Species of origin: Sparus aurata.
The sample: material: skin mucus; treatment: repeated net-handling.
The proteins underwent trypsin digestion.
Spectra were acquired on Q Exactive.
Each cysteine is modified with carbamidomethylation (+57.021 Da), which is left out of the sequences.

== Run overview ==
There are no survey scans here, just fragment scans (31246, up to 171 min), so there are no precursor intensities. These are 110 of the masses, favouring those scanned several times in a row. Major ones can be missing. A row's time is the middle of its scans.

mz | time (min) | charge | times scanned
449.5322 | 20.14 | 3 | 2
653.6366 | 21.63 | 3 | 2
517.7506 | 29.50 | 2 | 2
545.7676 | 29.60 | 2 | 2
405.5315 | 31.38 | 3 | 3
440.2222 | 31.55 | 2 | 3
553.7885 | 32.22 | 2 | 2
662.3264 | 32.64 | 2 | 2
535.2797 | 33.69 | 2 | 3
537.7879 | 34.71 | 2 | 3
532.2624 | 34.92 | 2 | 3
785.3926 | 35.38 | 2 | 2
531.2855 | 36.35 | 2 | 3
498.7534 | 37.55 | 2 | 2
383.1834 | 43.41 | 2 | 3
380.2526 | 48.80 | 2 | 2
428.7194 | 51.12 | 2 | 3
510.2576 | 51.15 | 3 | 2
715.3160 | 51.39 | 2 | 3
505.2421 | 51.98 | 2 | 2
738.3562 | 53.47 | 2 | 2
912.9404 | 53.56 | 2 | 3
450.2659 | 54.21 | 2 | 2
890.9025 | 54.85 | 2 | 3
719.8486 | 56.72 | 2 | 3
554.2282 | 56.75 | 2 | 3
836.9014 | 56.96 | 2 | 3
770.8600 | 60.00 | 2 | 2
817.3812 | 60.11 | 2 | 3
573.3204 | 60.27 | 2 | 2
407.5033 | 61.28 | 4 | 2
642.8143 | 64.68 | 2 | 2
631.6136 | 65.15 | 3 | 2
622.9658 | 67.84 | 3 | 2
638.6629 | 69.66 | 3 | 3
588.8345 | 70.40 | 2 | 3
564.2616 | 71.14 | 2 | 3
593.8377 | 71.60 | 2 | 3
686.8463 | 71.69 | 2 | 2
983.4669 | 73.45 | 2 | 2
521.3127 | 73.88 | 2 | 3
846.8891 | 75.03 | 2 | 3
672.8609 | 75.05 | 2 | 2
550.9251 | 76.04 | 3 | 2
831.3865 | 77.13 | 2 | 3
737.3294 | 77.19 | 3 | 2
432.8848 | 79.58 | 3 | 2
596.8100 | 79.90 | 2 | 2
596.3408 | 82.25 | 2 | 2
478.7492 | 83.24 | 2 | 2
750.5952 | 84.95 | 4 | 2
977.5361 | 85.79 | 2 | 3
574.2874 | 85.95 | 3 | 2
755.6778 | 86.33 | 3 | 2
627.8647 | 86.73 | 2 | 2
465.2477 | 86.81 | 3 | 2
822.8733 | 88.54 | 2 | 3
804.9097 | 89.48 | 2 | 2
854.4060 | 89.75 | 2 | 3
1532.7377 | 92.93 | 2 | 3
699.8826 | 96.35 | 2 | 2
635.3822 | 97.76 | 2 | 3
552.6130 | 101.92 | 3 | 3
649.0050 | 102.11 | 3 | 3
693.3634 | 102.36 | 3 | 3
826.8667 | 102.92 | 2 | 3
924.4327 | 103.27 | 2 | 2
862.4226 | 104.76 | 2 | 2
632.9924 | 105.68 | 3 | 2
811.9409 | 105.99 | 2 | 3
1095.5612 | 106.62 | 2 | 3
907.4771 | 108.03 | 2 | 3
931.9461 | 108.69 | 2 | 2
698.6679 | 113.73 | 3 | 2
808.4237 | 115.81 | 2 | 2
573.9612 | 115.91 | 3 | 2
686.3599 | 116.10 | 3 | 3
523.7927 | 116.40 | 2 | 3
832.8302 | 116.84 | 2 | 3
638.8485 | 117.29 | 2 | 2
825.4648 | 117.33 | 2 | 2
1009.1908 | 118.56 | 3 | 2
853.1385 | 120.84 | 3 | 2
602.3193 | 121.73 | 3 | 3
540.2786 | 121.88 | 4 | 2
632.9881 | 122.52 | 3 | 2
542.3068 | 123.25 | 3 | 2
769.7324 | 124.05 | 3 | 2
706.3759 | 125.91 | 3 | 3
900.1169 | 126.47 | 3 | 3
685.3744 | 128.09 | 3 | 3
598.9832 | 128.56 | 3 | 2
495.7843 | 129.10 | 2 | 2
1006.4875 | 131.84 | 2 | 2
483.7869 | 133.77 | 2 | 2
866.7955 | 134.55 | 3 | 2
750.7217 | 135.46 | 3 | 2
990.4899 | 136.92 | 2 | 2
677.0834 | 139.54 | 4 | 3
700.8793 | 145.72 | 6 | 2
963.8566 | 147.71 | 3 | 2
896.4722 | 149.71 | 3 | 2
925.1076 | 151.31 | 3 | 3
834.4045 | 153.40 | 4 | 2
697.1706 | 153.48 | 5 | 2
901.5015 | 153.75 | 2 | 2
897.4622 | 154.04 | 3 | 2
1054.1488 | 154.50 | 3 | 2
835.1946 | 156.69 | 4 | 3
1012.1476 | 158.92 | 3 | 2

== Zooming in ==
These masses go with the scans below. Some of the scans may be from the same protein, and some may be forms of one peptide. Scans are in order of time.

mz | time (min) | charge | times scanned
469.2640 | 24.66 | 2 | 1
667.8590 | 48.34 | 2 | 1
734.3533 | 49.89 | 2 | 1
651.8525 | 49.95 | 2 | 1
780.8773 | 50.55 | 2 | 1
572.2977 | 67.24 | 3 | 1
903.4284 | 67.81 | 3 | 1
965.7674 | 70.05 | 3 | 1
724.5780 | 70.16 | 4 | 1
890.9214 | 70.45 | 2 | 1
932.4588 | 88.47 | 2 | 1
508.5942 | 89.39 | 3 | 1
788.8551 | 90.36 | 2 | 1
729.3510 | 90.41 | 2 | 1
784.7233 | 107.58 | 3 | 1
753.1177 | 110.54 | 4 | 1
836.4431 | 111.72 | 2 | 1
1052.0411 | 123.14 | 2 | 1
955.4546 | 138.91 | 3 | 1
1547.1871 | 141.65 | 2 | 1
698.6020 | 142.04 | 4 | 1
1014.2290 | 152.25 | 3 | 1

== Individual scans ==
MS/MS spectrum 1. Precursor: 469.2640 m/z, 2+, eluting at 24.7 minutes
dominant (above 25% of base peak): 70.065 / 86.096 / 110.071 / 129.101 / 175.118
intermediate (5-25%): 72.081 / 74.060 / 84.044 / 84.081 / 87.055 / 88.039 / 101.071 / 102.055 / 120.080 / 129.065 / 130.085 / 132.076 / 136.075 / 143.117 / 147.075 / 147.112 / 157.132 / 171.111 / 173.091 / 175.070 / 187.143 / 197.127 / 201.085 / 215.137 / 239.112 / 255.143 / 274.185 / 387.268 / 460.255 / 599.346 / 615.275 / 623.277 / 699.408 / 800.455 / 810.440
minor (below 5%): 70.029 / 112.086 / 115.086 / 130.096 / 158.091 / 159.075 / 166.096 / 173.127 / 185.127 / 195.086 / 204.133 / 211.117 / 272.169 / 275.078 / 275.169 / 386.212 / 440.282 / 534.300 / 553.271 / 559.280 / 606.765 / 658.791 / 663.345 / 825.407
Proposed peptides:
#1 HTSVQLPR, firm, 99%
Source protein: Polypyrimidine tract-binding protein 1 (PTBP1, A0A671UKX6)
Labelled peaks: immonium P = 70.07, immonium V = 72.08, immonium T = 74.06, immonium Q-NH3 = 84.04, immonium L/I = 86.10, immonium Q = 101.07, immonium H = 110.07, immonium R-NH3 = 112.09, y1-NH3 = 158.09, y1 = 175.12, a2 = 211.12, b2 = 239.11, y2-NH3 = 255.14, y2 = 272.17, precursor-H2O++ = 460.26, b5 = 553.27, y6 = 699.41, y7 = 800.46

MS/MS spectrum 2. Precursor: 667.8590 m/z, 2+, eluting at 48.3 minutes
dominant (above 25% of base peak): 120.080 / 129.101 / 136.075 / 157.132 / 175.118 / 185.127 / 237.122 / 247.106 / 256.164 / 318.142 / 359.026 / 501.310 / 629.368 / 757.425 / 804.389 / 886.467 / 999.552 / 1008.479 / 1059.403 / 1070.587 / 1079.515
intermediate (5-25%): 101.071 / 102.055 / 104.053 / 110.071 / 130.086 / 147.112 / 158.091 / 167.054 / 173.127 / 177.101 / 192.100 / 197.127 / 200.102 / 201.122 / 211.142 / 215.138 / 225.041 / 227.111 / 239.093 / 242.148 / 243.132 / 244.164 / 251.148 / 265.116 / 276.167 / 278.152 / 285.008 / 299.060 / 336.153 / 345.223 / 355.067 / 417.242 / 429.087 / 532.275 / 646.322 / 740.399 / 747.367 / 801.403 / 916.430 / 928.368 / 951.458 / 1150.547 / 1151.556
Proposed peptides:
#1 YTALEQQGVAVR, firm, 99%
Source protein: peptidylprolyl isomerase (FKBP15, A0A671YV90)
Labelled peaks: immonium Q = 101.07, immonium E = 102.06, immonium Y = 136.08, y1-NH3 = 158.09, y1 = 175.12, a2 = 237.12, b2-H2O = 247.11, b2 = 265.12, b3-H2O = 318.14, b3 = 336.15, y3 = 345.22, y5 = 501.31, y6 = 629.37, y7-NH3 = 740.40, y7 = 757.43, y8 = 886.47, y9 = 999.55, y10 = 1070.59

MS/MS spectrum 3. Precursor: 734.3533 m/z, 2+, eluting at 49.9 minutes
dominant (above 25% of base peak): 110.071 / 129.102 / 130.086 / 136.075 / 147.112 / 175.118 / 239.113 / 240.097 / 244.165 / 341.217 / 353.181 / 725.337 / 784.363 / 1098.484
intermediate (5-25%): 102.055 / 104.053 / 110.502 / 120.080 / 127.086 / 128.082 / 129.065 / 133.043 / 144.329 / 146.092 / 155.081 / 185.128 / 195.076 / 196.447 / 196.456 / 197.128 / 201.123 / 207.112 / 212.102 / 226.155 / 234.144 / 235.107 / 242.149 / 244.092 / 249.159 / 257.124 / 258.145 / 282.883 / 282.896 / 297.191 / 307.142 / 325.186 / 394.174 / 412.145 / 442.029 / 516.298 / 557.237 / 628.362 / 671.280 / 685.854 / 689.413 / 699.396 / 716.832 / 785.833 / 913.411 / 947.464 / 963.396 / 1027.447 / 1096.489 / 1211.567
Proposed peptides:
#1 QQIANELNYSCK, good, 90%
Source protein: WASH complex subunit 5 (WASHC5, A0A671X7K2)
Labelled peaks: immonium E = 102.06, y1-H2O = 129.10, y1-NH3 = 130.09, immonium C(cam) = 133.04, immonium Y = 136.08, y1 = 147.11, b2-H2O = 239.11, b2-NH3 = 240.10, b2 = 257.12, y2 = 307.14, b3-NH3 = 353.18, y3 = 394.17, y4 = 557.24, y5 = 671.28, precursor-H2O++ = 725.34, y6 = 784.36, y7 = 913.41, y8 = 1027.45, y9 = 1098.48, y10 = 1211.57

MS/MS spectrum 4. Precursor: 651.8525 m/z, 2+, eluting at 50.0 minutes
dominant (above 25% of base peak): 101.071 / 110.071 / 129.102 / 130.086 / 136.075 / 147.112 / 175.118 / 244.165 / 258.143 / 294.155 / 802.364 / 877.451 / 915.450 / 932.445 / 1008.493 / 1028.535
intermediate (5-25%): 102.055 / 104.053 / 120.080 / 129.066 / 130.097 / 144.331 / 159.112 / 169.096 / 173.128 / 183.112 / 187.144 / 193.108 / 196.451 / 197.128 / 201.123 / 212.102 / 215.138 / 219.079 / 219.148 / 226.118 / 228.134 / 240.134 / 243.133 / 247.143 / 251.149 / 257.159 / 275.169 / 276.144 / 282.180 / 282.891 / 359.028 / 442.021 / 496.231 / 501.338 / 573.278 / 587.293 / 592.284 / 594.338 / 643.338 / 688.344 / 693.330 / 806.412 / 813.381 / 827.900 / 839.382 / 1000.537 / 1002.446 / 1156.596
Proposed peptides:
#1 DRSQVSELLQK, firm, 98%
Source protein: GTPase IMAP family member 4-like (LOC115595766, A0A671XD59)
Labelled peaks: immonium Q = 101.07, immonium E = 102.06, y1-H2O = 129.10, y1-NH3 = 130.09, y1 = 147.11, y2-H2O = 257.16, y2-NH3 = 258.14, y2 = 275.17, y4 = 501.34, y10++ = 594.34, precursor-NH3++ = 643.34, b7 = 802.36, b8 = 915.45, a9 = 1000.54, b9 = 1028.54, b10 = 1156.60

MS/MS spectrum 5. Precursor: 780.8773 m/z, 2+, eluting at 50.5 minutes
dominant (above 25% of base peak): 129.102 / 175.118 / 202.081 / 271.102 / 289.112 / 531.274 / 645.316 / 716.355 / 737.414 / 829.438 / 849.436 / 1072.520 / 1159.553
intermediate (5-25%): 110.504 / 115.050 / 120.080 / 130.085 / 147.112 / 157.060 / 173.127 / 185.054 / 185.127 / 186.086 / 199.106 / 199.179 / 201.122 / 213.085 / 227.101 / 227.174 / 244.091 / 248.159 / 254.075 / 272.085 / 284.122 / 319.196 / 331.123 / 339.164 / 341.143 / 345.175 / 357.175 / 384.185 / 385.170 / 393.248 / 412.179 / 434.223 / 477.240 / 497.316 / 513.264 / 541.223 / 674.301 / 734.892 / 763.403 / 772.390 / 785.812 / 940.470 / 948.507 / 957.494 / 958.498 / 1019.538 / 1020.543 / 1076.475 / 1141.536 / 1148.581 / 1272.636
Proposed peptides:
#1 SNSLSDQLANPDATK, firm, 99%
Source protein: peptidylprolyl isomerase (FKBP15, A0A671YV90)
Labelled peaks: y1-H2O = 129.10, y1-NH3 = 130.09, y1 = 147.11, int(SL-CO) = 173.13, b2-NH3 = 185.05, int(LA) = 185.13, int(AN) = 186.09, int(SL) = 201.12, b2 = 202.08, int(PD) = 213.09, int(DQ) = 244.09, y2 = 248.16, b3-H2O = 271.10, b3-NH3 = 272.09, int(PDA) = 284.12, b3 = 289.11, y3 = 319.20, int(SDQ) = 331.12, int(DQL) = 357.18, b4-H2O = 384.19, b4-NH3 = 385.17, y4 = 434.22, y5-H2O = 513.26, y5 = 531.27, y6 = 645.32, y7 = 716.36, y8 = 829.44, y9-NH3 = 940.47, y9 = 957.49, y9 isotope = 958.50, y10 = 1072.52, y11-H2O = 1141.54, y11 = 1159.55, y12 = 1272.64

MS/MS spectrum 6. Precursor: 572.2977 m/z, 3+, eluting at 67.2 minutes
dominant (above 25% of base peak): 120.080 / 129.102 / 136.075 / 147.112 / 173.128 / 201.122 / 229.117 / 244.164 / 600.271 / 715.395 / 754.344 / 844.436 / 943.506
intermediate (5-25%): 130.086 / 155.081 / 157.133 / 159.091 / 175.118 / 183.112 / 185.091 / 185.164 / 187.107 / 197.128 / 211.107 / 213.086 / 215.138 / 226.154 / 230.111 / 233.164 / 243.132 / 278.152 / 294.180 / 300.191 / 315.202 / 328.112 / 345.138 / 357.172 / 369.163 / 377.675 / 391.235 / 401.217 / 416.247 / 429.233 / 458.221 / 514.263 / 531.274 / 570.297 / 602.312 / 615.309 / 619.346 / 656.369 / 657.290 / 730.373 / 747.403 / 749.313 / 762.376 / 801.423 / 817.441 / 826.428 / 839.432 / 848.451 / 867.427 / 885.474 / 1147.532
Proposed peptides:
#1 AERENPGLTQDIIMK, firm, 99%
Source protein: Programmed cell death 10b (PDCD10, A0A671V7E4)
Labelled peaks: y1-H2O = 129.10, y1-NH3 = 130.09, y1 = 147.11, y2 = 278.15, int(TQD) = 345.14, int(QDI) = 357.17, b7-NH3++ = 369.16, b7++ = 377.68, y3 = 391.24, int(LTQD) = 458.22, b5 = 600.27, y5 = 619.35, y6-NH3 = 730.37, y6 = 747.40, b7 = 754.34, a8 = 839.43, y7 = 848.45, b8 = 867.43
Likely co-fragmented peptide: SLVEIADTAPK [z=2] - b2 = 201.12, y2 = 244.16, b3 = 300.19, y3 = 315.20, y4 = 416.25, b4 = 429.23, y5 = 531.27, y6 = 602.31, y7 = 715.40, y8 = 844.44, y9 = 943.51

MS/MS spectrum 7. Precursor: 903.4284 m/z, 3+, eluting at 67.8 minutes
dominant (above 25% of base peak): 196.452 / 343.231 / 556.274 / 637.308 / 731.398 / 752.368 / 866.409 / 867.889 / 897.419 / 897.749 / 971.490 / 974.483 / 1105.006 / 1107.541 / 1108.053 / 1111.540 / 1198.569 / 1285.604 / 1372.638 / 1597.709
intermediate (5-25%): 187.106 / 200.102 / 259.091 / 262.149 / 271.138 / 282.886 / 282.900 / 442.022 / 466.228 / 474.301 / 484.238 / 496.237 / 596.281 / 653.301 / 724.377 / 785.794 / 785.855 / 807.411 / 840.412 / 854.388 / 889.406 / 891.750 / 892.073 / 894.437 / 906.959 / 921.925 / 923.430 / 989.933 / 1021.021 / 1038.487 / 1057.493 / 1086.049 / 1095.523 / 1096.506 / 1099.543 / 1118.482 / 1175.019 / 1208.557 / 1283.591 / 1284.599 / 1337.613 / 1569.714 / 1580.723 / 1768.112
Proposed peptides:
#1 RFYEGVNGPSTQSSSHAGDQELVSR, firm, 99%
Source protein: Eukaryotic translation elongation factor 1 delta a (guanine nucleotide exchange protein) (eef1da, A0A671VK25)
Labelled peaks: int(VS) = 187.11, y2 = 262.15, int(GVN) = 271.14, y4 = 474.30, y10++ = 556.27, b4 = 596.28, b5 = 653.30, a6 = 724.38, y6 = 731.40, b6 = 752.37, b7 = 866.41, b16++ = 867.89, precursor-H2O+++ = 897.42, precursor-NH3+++ = 897.75, y18++ = 921.93, b8 = 923.43, y9 = 974.48, y10 = 1111.54, y11 = 1198.57, b11 = 1208.56, y12 = 1285.60, y13 = 1372.64, a15 = 1569.71, b15 = 1597.71

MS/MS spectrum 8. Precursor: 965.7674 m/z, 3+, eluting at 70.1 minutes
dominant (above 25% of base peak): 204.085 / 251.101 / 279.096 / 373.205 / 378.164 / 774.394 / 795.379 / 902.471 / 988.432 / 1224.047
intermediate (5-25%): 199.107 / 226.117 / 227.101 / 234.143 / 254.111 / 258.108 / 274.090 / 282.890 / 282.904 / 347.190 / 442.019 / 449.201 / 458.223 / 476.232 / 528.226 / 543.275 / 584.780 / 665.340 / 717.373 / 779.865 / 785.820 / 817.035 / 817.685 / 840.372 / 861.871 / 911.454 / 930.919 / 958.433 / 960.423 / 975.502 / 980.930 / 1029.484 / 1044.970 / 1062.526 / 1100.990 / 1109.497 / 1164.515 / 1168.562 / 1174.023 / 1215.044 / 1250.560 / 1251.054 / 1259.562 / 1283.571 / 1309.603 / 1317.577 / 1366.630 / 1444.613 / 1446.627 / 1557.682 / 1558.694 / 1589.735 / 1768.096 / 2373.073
Proposed peptides:
#1 DYVATEQLDGDNKYDAGEHGLQEAEK, firm, 99%
Source protein: Ubiquitin carboxyl-terminal hydrolase 7 (USP7, A0A671XKD7)
Labelled peaks: a2 = 251.10, int(EQ) = 258.11, b2 = 279.10, y3 = 347.19, b3 = 378.16, b4 = 449.20, y4-H2O = 458.22, y4 = 476.23, y11++ = 584.78, y6 = 717.37, y7 = 774.39, y8 = 911.45, y17++ = 930.92, y18++ = 988.43, y19++ = 1044.97, y21-H2O++ = 1164.52, y11 = 1168.56, y22-H2O++ = 1215.04, y22++ = 1224.05, y23-H2O++ = 1250.56, y23-NH3++ = 1251.05, y23++ = 1259.56, y12 = 1283.57

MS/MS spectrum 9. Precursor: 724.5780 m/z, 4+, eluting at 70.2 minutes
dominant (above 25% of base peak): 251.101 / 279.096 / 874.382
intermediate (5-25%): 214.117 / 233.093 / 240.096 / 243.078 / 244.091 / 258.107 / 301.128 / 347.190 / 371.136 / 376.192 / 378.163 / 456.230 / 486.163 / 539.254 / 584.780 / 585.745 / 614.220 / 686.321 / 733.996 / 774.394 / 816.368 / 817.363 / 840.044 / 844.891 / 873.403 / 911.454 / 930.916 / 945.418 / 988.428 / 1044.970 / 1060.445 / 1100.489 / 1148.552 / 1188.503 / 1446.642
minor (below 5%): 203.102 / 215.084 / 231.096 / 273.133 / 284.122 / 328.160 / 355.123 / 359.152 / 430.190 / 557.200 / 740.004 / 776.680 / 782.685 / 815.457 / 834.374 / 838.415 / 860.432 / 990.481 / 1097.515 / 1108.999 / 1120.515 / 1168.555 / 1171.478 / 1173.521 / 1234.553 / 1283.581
Same neutral mass as scan 8, at another charge and at about the same time. The peaks in common include scan 8's y7, y8, y11, y11++, y12, y17++, y18++ and y19++.
Proposed peptides:
#1 DYVATEQLDGDNKYDAGEHGLQEAEK, firm, 99%
Source protein: Ubiquitin carboxyl-terminal hydrolase 7 (USP7, A0A671XKD7)
Labelled peaks: int(TE-CO) = 203.10, int(TE) = 231.10, int(EQ-H2O) = 240.10, int(DAG) = 244.09, a2 = 251.10, int(EQ) = 258.11, b2 = 279.10, y3 = 347.19, int(TEQ) = 359.15, b3 = 378.16, int(ATEQ) = 430.19, y8++ = 456.23, y11++ = 584.78, y7 = 774.39, y21+++ = 782.69, y22+++ = 816.37, y23+++ = 840.04, y15++ = 844.89, y8 = 911.45, y17++ = 930.92, y18++ = 988.43, y19++ = 1044.97, y10 = 1097.52, y20-NH3++ = 1100.49, y20++ = 1109.00, y11 = 1168.56, y21++ = 1173.52, y12 = 1283.58, y13 = 1446.64
Likely co-fragmented peptide: EMQDAGMFYSNR [z=2] - y3 = 376.19, y4 = 539.25, y5 = 686.32, y6 = 817.36, y7 = 874.38, y8 = 945.42, y9 = 1060.45, y10 = 1188.50

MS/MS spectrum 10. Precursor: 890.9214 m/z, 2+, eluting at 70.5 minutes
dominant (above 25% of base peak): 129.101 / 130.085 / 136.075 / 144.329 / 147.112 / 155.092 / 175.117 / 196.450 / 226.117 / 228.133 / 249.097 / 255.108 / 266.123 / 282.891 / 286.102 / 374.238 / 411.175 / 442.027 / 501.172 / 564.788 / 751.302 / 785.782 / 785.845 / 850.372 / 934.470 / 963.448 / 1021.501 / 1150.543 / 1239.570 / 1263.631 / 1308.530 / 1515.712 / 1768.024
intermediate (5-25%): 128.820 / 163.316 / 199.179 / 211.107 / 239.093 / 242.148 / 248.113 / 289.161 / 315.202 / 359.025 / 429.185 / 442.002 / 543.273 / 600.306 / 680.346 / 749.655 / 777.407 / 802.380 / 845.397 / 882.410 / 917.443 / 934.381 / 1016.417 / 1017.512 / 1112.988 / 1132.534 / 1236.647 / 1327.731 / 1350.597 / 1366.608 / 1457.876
Proposed peptides:
#1 HQYITEDEYEVNLK, firm, 99%
Source protein: Ubiquitin carboxyl-terminal hydrolase 7 (USP7, A0A671XKD7)
Labelled peaks: y1-H2O = 129.10, y1-NH3 = 130.09, immonium Y = 136.08, y1 = 147.11, b2-H2O = 248.11, b2-NH3 = 249.10, b2 = 266.12, y3 = 374.24, b3-H2O = 411.18, b3 = 429.19, precursor-NH3++ = 882.41, b8 = 1016.42, y10 = 1239.57, b10 = 1308.53, y12 = 1515.71

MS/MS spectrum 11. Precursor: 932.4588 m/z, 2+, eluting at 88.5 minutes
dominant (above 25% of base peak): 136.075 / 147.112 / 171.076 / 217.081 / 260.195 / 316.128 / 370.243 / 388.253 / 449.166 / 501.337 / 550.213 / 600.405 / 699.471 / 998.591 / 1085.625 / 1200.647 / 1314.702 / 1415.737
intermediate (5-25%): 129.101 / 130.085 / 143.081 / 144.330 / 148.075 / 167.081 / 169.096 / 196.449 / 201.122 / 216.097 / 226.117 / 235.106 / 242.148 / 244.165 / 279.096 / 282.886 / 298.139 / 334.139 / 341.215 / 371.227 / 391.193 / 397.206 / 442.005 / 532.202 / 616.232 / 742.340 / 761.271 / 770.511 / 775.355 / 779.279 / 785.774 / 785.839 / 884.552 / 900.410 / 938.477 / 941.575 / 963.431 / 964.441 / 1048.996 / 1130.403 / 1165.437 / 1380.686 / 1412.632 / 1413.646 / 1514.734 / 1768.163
Proposed peptides: unknown

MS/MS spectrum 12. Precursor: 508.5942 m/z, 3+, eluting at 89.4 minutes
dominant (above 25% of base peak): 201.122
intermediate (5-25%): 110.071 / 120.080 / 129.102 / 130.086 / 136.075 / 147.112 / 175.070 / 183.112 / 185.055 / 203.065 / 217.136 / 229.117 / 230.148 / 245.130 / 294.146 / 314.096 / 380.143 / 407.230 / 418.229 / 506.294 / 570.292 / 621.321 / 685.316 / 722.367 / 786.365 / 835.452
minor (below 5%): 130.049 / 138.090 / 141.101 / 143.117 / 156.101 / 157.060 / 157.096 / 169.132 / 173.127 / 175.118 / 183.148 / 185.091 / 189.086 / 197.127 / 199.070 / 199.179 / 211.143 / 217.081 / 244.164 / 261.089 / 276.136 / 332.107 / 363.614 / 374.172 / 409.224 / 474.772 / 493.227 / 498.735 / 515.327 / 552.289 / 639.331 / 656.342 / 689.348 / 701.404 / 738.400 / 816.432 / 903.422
Proposed peptides:
#1 DSEMLIPVAHFHK, firm, 99%
Source protein: Ubiquitin carboxyl-terminal hydrolase 7 (USP7, A0A671XKD7)
Labelled peaks: immonium H = 110.07, immonium F = 120.08, y1-H2O = 129.10, y1-NH3 = 130.09, y1 = 147.11, a2 = 175.07, b2-H2O = 185.06, b2 = 203.07, y4-NH3++ = 276.14, b3-H2O = 314.10, b3 = 332.11, int(EML) = 374.17, y7++ = 418.23, y8++ = 474.77, int(AHFH) = 493.23, int(PVAHF) = 552.29, y5 = 639.33, int(PVAHFH) = 689.35, y6 = 738.40, b7 = 786.37, y7 = 835.45

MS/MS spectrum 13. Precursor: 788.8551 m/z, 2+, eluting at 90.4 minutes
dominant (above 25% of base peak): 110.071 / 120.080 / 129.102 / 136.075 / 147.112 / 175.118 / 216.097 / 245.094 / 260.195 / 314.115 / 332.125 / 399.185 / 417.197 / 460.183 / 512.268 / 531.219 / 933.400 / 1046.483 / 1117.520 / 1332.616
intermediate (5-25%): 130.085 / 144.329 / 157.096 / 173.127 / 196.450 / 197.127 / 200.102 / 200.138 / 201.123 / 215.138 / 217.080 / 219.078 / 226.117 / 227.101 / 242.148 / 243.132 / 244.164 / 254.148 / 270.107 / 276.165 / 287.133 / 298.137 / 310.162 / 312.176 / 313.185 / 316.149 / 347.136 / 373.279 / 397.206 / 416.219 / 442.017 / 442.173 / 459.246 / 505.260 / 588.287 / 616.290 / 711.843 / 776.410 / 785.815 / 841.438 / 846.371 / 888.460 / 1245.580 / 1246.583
Proposed peptides:
#1 [Acetyl]-AMSQALSEEEFHR, firm, 99%
Source protein: GRIP1 associated protein 1 (GRIPAP1, A0A671TZ74)
Labelled peaks: immonium H = 110.07, immonium F = 120.08, int(LS-CO) = 173.13, y1 = 175.12, int(QA) = 200.10, int(LS) = 201.12, int(SQ) = 216.10, int(SE) = 217.08, int(MS) = 219.08, b2 = 245.09, int(SQA) = 287.13, y2 = 312.18, int(QAL) = 313.19, b3-H2O = 314.12, b3 = 332.13, int(MSQ) = 347.14, b4-H2O = 442.17, y3 = 459.25, b4 = 460.18, b5 = 531.22, y4 = 588.29, y6 = 846.37, y7 = 933.40, y8 = 1046.48, y9 = 1117.52, y10 = 1245.58, y10 isotope = 1246.58, y11 = 1332.62

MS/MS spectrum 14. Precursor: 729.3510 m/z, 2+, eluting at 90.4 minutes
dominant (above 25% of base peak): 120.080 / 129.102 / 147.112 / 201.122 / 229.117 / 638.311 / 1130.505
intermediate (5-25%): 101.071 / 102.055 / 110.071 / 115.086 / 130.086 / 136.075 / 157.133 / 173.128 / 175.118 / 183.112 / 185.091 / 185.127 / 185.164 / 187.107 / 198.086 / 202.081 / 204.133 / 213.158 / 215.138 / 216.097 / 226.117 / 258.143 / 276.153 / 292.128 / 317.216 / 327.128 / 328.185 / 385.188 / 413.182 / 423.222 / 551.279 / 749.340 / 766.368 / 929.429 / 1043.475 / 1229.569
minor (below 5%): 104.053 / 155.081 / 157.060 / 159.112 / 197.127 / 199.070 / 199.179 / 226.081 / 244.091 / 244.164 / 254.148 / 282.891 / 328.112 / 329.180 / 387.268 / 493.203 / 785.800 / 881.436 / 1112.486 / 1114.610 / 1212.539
Proposed peptides:
#1 DLVSNYQSQFEK, firm, 99%
Source protein: Nucleoporin NUP188 (NUP188, A0A671W7S5)
Labelled peaks: immonium Q = 101.07, immonium E = 102.06, immonium F = 120.08, y1-H2O = 129.10, y1-NH3 = 130.09, immonium Y = 136.08, y1 = 147.11, int(VS-CO) = 159.11, int(LV-CO) = 185.16, int(VS) = 187.11, int(QS-H2O) = 198.09, a2 = 201.12, int(SN) = 202.08, int(LV) = 213.16, int(QS) = 216.10, b2 = 229.12, y2-H2O = 258.14, y2 = 276.15, int(YQ) = 292.13, b3 = 328.19, y3 = 423.22, int(SNYQ) = 493.20, y4 = 551.28, y5 = 638.31, y6-NH3 = 749.34, y6 = 766.37, y7 = 929.43, y8 = 1043.48, y9-H2O = 1112.49, y9 = 1130.51, y10-NH3 = 1212.54, y10 = 1229.57

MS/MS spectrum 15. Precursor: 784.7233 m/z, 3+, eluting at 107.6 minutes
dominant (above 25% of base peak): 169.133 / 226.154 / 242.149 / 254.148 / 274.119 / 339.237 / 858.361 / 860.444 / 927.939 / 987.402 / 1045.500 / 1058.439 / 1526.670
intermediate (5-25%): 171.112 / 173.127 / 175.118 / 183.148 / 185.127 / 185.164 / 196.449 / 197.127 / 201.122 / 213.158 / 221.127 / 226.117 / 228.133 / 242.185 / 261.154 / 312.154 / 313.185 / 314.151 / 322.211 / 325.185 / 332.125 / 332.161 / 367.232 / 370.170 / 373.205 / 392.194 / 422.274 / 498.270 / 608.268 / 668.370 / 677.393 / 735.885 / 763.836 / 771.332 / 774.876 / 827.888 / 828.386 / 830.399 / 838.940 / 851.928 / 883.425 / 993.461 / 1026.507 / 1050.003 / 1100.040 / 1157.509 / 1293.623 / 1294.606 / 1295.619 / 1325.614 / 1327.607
Proposed peptides:
#1 GPVLMSLKPGSQVAESYSEMNK, firm, 99%
Source protein: Coronin (CORO2A, A0A671WNU8)
Labelled peaks: int(PV-CO) = 169.13, int(VA) = 171.11, int(SL-CO) = 173.13, int(VL-CO) = 185.16, int(PV) = 197.13, int(SL) = 201.12, int(VL) = 213.16, a3 = 226.15, int(QV) = 228.13, int(LK) = 242.19, b3 = 254.15, y2 = 261.15, int(LMS-H2O) = 314.15, int(LMS) = 332.16, a4 = 339.24, b4 = 367.23, int(PGSQ) = 370.17, y3 = 392.19, b5 = 498.27, y5 = 608.27, y14++ = 763.84, y6 = 771.33, y15++ = 827.89, y15++ isotope = 828.39, y7 = 858.36, y17++ = 927.94, y8 = 987.40, y18++ = 993.46, y19++ = 1050.00, y9 = 1058.44, y10 = 1157.51, y14 = 1526.67

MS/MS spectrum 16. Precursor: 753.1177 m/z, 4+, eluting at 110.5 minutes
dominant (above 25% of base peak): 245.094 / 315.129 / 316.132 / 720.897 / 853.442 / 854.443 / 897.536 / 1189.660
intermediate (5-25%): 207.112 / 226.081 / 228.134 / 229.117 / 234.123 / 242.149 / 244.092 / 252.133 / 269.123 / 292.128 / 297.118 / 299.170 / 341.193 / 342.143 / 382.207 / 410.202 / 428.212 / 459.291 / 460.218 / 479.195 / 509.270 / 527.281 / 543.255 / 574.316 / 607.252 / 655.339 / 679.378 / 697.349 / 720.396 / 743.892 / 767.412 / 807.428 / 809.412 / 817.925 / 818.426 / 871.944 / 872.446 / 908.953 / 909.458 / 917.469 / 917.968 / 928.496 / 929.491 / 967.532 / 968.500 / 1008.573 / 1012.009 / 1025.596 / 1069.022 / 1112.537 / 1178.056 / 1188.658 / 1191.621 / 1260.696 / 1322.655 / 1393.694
Proposed peptides:
#1 ENALVQMSDSTQAQLAMSHLSGQQLHGK, firm, 99%
Source protein: Polypyrimidine tract-binding protein 1 (PTBP1, A0A671UKX6)
Labelled peaks: b2-H2O = 226.08, b2 = 244.09, b3-H2O = 297.12, int(NAL) = 299.17, b3 = 315.13, y3 = 341.19, b4-H2O = 410.20, b4 = 428.21, b5-H2O = 509.27, b5 = 527.28, b6 = 655.34, y13++ = 697.35, y7 = 767.41, y15-NH3++ = 809.41, y15++ = 817.93, y15++ isotope = 818.43, y16++ = 853.44, y8 = 854.44, y17-NH3++ = 908.95, y17-NH3++ isotope = 909.46, y17++ = 917.47, y17++ isotope = 917.97, y9 = 967.53, y20++ = 1069.02, y21++ = 1112.54, y22++ = 1178.06, y11 = 1191.62, y12 = 1322.66, y13 = 1393.69

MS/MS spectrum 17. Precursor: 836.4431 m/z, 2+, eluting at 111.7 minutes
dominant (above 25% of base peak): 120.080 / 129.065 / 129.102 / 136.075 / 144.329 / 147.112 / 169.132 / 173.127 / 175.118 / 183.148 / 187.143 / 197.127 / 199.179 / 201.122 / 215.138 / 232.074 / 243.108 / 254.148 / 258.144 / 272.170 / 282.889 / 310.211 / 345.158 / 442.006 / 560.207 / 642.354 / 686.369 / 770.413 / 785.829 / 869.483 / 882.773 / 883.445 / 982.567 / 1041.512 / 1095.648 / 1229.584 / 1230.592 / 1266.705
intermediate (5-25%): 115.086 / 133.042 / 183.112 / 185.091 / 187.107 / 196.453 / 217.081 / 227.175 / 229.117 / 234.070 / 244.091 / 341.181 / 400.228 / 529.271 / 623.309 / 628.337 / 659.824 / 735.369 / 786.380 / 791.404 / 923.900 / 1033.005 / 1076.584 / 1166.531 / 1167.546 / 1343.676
Proposed peptides:
#1 AGNYGNLLVQIEQPR, firm, 99%
Source protein: Nucleoporin NUP188 (NUP188, A0A671W7S5)
Labelled peaks: b2 = 129.07, immonium Y = 136.08, y1 = 175.12, b3 = 243.11, y2 = 272.17, y3 = 400.23, y4 = 529.27, b6-NH3 = 560.21, y5 = 642.35, y6 = 770.41, b8-NH3 = 786.38, y7 = 869.48, y8 = 982.57, y9 = 1095.65, y11 = 1266.71

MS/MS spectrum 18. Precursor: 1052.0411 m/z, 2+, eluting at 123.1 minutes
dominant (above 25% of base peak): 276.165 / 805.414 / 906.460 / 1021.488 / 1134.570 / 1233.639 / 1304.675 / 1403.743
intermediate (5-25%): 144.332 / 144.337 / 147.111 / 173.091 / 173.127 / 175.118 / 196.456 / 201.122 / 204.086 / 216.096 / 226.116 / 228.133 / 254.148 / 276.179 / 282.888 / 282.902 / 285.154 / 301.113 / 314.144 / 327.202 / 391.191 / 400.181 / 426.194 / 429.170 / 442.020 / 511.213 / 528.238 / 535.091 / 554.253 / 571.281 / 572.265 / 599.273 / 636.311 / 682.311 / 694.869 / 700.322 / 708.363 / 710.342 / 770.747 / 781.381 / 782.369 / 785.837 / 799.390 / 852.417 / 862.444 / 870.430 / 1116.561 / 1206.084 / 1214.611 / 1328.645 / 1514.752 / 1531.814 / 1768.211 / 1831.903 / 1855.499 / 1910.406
Proposed peptides:
#1 ATVDGQQVAVIDTPGLFDTR, firm, 99%
Source protein: GTPase IMAP family member 4-like (LOC115595766, A0A671XD59)
Labelled peaks: b2 = 173.09, int(TV-CO) = 173.13, y1 = 175.12, int(TV) = 201.12, int(QV) = 228.13, b3-H2O = 254.15, y2 = 276.17, int(DGQ) = 301.11, int(GQQ) = 314.14, y3 = 391.19, int(VDGQ) = 400.18, b5-H2O = 426.19, int(DGQQ) = 429.17, b6-H2O = 554.25, b6 = 572.27, b7-H2O = 682.31, b7 = 700.32, y6 = 708.36, b8-H2O = 781.38, b8-NH3 = 782.37, b8 = 799.39, y7 = 805.41, b9-H2O = 852.42, b9 = 870.43, y8 = 906.46, y9 = 1021.49, y10-H2O = 1116.56, y10 = 1134.57, y11 = 1233.64, y12 = 1304.68, y13 = 1403.74, y14 = 1531.81, y17 = 1831.90

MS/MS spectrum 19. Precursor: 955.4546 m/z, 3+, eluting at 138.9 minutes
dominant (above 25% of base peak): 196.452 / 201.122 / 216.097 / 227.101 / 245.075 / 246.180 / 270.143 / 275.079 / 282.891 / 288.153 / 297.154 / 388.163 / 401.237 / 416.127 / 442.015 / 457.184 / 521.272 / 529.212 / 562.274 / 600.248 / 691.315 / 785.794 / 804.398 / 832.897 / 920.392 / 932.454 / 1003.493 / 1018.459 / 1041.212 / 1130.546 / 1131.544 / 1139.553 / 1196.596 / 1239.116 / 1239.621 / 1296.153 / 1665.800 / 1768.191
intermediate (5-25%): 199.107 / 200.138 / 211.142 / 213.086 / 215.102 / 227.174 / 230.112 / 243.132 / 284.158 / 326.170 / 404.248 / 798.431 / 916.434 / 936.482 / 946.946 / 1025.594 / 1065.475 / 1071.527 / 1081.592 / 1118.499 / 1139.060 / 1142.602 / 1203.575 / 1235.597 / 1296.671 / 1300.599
Proposed peptides:
#1 SSILLDVKPWDDETDM[Oxidation]AQLEQCVR, good, 90%
Source protein: Eukaryotic translation elongation factor 1 delta a (guanine nucleotide exchange protein) (eef1da, A0A671VK25)
Labelled peaks: b3-H2O = 270.14, b3 = 288.15, b4 = 401.24, y4 = 562.27, y5 = 691.32, y6 = 804.40, y7 = 932.45, y8 = 1003.49, y18++ = 1118.50

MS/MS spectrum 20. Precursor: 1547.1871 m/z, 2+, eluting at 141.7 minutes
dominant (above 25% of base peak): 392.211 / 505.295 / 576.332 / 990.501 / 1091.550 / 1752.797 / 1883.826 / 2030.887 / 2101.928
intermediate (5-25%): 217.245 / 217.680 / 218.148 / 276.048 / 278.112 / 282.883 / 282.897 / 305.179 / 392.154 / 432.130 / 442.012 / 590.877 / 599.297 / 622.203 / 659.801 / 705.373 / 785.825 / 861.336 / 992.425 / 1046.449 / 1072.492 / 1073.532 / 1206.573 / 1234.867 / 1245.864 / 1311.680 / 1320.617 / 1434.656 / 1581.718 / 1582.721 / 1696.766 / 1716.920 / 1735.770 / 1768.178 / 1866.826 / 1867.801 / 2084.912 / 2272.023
Proposed peptides:
#1 YNNDDSLGIAFMGNFNNDTPSTEALSSAK, firm, 99%
Source protein: Peptidoglycan recognition protein 5 (pglyrp5, A0A671V1U8)
Labelled peaks: y2 = 218.15, b2 = 278.11, y3 = 305.18, b3 = 392.15, y4 = 392.21, int(NDDS) = 432.13, y5 = 505.30, y6 = 576.33, int(PSTEAL) = 599.30, b5 = 622.20, y7 = 705.37, b8-H2O = 861.34, y10 = 990.50, b9 = 992.43, y11-H2O = 1073.53, y11 = 1091.55, y12 = 1206.57, y13 = 1320.62, y14 = 1434.66, y15 = 1581.72, y15 isotope = 1582.72, y17-NH3 = 1735.77, y17 = 1752.80, y18 = 1883.83, y19 = 2030.89, y20-NH3 = 2084.91, y20 = 2101.93, y22 = 2272.02

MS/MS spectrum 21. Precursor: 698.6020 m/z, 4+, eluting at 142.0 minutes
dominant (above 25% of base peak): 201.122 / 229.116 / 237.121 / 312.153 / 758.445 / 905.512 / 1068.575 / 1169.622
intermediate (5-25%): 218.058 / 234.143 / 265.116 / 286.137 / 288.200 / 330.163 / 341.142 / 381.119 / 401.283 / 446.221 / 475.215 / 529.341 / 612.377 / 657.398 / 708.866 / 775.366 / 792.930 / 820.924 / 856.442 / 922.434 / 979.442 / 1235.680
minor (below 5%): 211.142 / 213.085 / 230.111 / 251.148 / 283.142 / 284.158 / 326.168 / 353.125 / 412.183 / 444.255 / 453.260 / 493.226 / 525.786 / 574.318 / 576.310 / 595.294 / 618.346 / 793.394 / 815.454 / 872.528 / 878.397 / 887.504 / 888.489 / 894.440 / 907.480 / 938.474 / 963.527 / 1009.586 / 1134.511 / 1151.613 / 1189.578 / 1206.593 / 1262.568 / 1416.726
Proposed peptides:
#1 INDRFEFPDQLPLDEFLQKPDSK, good, 90%
Source protein: Ubiquitin carboxyl-terminal hydrolase 7 (USP7, A0A671XKD7)
Labelled peaks: y2 = 234.14, y4 = 446.22, y5 = 574.32, y12++ = 708.87, b6 = 775.37, b13++ = 793.39, y7 = 815.45, y14-NH3++ = 820.92, a7 = 894.44, b7 = 922.43, b9 = 1134.51, y10 = 1206.59, b10 = 1262.57, y12 = 1416.73

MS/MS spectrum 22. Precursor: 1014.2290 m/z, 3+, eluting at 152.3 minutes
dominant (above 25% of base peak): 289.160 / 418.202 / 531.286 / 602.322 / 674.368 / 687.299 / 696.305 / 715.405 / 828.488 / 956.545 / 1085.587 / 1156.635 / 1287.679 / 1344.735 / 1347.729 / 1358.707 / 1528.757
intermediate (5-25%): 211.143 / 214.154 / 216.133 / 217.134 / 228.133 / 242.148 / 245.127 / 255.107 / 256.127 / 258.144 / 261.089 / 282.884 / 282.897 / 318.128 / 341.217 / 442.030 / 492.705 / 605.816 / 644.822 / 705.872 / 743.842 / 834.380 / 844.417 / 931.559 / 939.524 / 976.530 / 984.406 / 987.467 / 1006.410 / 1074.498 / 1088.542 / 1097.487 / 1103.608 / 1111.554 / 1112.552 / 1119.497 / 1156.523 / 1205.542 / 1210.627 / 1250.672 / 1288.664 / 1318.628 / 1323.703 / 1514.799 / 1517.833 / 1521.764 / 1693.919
Proposed peptides:
#1 KLPNDIAETEVISLGLPFGDVTNLLMLK, good, 90%
Source protein: Polypyrimidine tract-binding protein 1 (PTBP1, A0A671UKX6)
Labelled peaks: int(SLG) = 258.14, int(NLL) = 341.22, b11++ = 605.82, y12++ = 674.37, b13++ = 705.87, y8 = 931.56, y18-H2O++ = 956.55, y10-H2O = 1085.59, y10 = 1103.61, b10 = 1111.55, b10 isotope = 1112.55, b11 = 1210.63, y11 = 1250.67, b12 = 1323.70, y12 = 1347.73, y14 = 1517.83, b16 = 1693.92

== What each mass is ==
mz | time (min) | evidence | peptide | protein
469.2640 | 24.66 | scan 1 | HTSVQLPR | PTBP1
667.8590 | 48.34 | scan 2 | YTALEQQGVAVR | FKBP15
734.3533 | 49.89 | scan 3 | QQIANELNYSCK | WASHC5
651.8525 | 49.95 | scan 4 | DRSQVSELLQK | GTPase IMAP family member 4-like (A0A671XD59)
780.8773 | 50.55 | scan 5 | SNSLSDQLANPDATK | FKBP15
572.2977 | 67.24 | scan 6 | AERENPGLTQDIIMK | PDCD10
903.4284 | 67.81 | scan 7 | RFYEGVNGPSTQSSSHAGDQELVSR | eef1da
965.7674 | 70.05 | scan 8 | DYVATEQLDGDNKYDAGEHGLQEAEK | USP7
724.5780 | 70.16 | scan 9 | DYVATEQLDGDNKYDAGEHGLQEAEK | USP7
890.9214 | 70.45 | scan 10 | HQYITEDEYEVNLK | USP7
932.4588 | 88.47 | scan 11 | not assigned | -
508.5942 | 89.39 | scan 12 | DSEMLIPVAHFHK | USP7
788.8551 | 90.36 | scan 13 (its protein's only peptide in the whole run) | [Acetyl]-AMSQALSEEEFHR | GRIPAP1 (rests on one peptide)
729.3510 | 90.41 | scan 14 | DLVSNYQSQFEK | NUP188
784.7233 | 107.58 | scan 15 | GPVLMSLKPGSQVAESYSEMNK | CORO2A
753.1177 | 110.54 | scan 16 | ENALVQMSDSTQAQLAMSHLSGQQLHGK | PTBP1
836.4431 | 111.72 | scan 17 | AGNYGNLLVQIEQPR | NUP188
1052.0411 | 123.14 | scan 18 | ATVDGQQVAVIDTPGLFDTR | GTPase IMAP family member 4-like (A0A671XD59)
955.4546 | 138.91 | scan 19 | SSILLDVKPWDDETDM[Oxidation]AQLEQCVR | eef1da
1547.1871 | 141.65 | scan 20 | YNNDDSLGIAFMGNFNNDTPSTEALSSAK | pglyrp5
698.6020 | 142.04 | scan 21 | INDRFEFPDQLPLDEFLQKPDSK | USP7
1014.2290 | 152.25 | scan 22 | KLPNDIAETEVISLGLPFGDVTNLLMLK | PTBP1

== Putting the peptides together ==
- Scans 1, 16 and 22: 3 peptides of Polypyrimidine tract-binding protein 1 (PTBP1, A0A671UKX6). These scans cover residues 104-131, 425-452 and 461-468 of its 581 residues.
- Scans 2 and 5: 2 peptides of peptidylprolyl isomerase (FKBP15, A0A671YV90). These scans cover residues 446-460 and 969-980 of its 1329 residues.
- Scans 4 and 18: 2 peptides of GTPase IMAP family member 4-like (LOC115595766, A0A671XD59). These scans cover residues 128-147 and 248-258 of its 446 residues.
- Scans 7 and 19: 2 peptides of Eukaryotic translation elongation factor 1 delta a (guanine nucleotide exchange protein) (eef1da, A0A671VK25). These scans cover residues 227-251 and 352-375 of its 437 residues.
- Scans 8, 9, 10, 12 and 21: 4 peptides of Ubiquitin carboxyl-terminal hydrolase 7 (USP7, A0A671XKD7). These scans cover residues 354-379, 409-431, 978-990 and 1041-1054 of its 1095 residues.
- Scans 14 and 17: 2 peptides of Nucleoporin NUP188 (NUP188, A0A671W7S5). These scans cover residues 166-177 and 666-680 of its 1746 residues.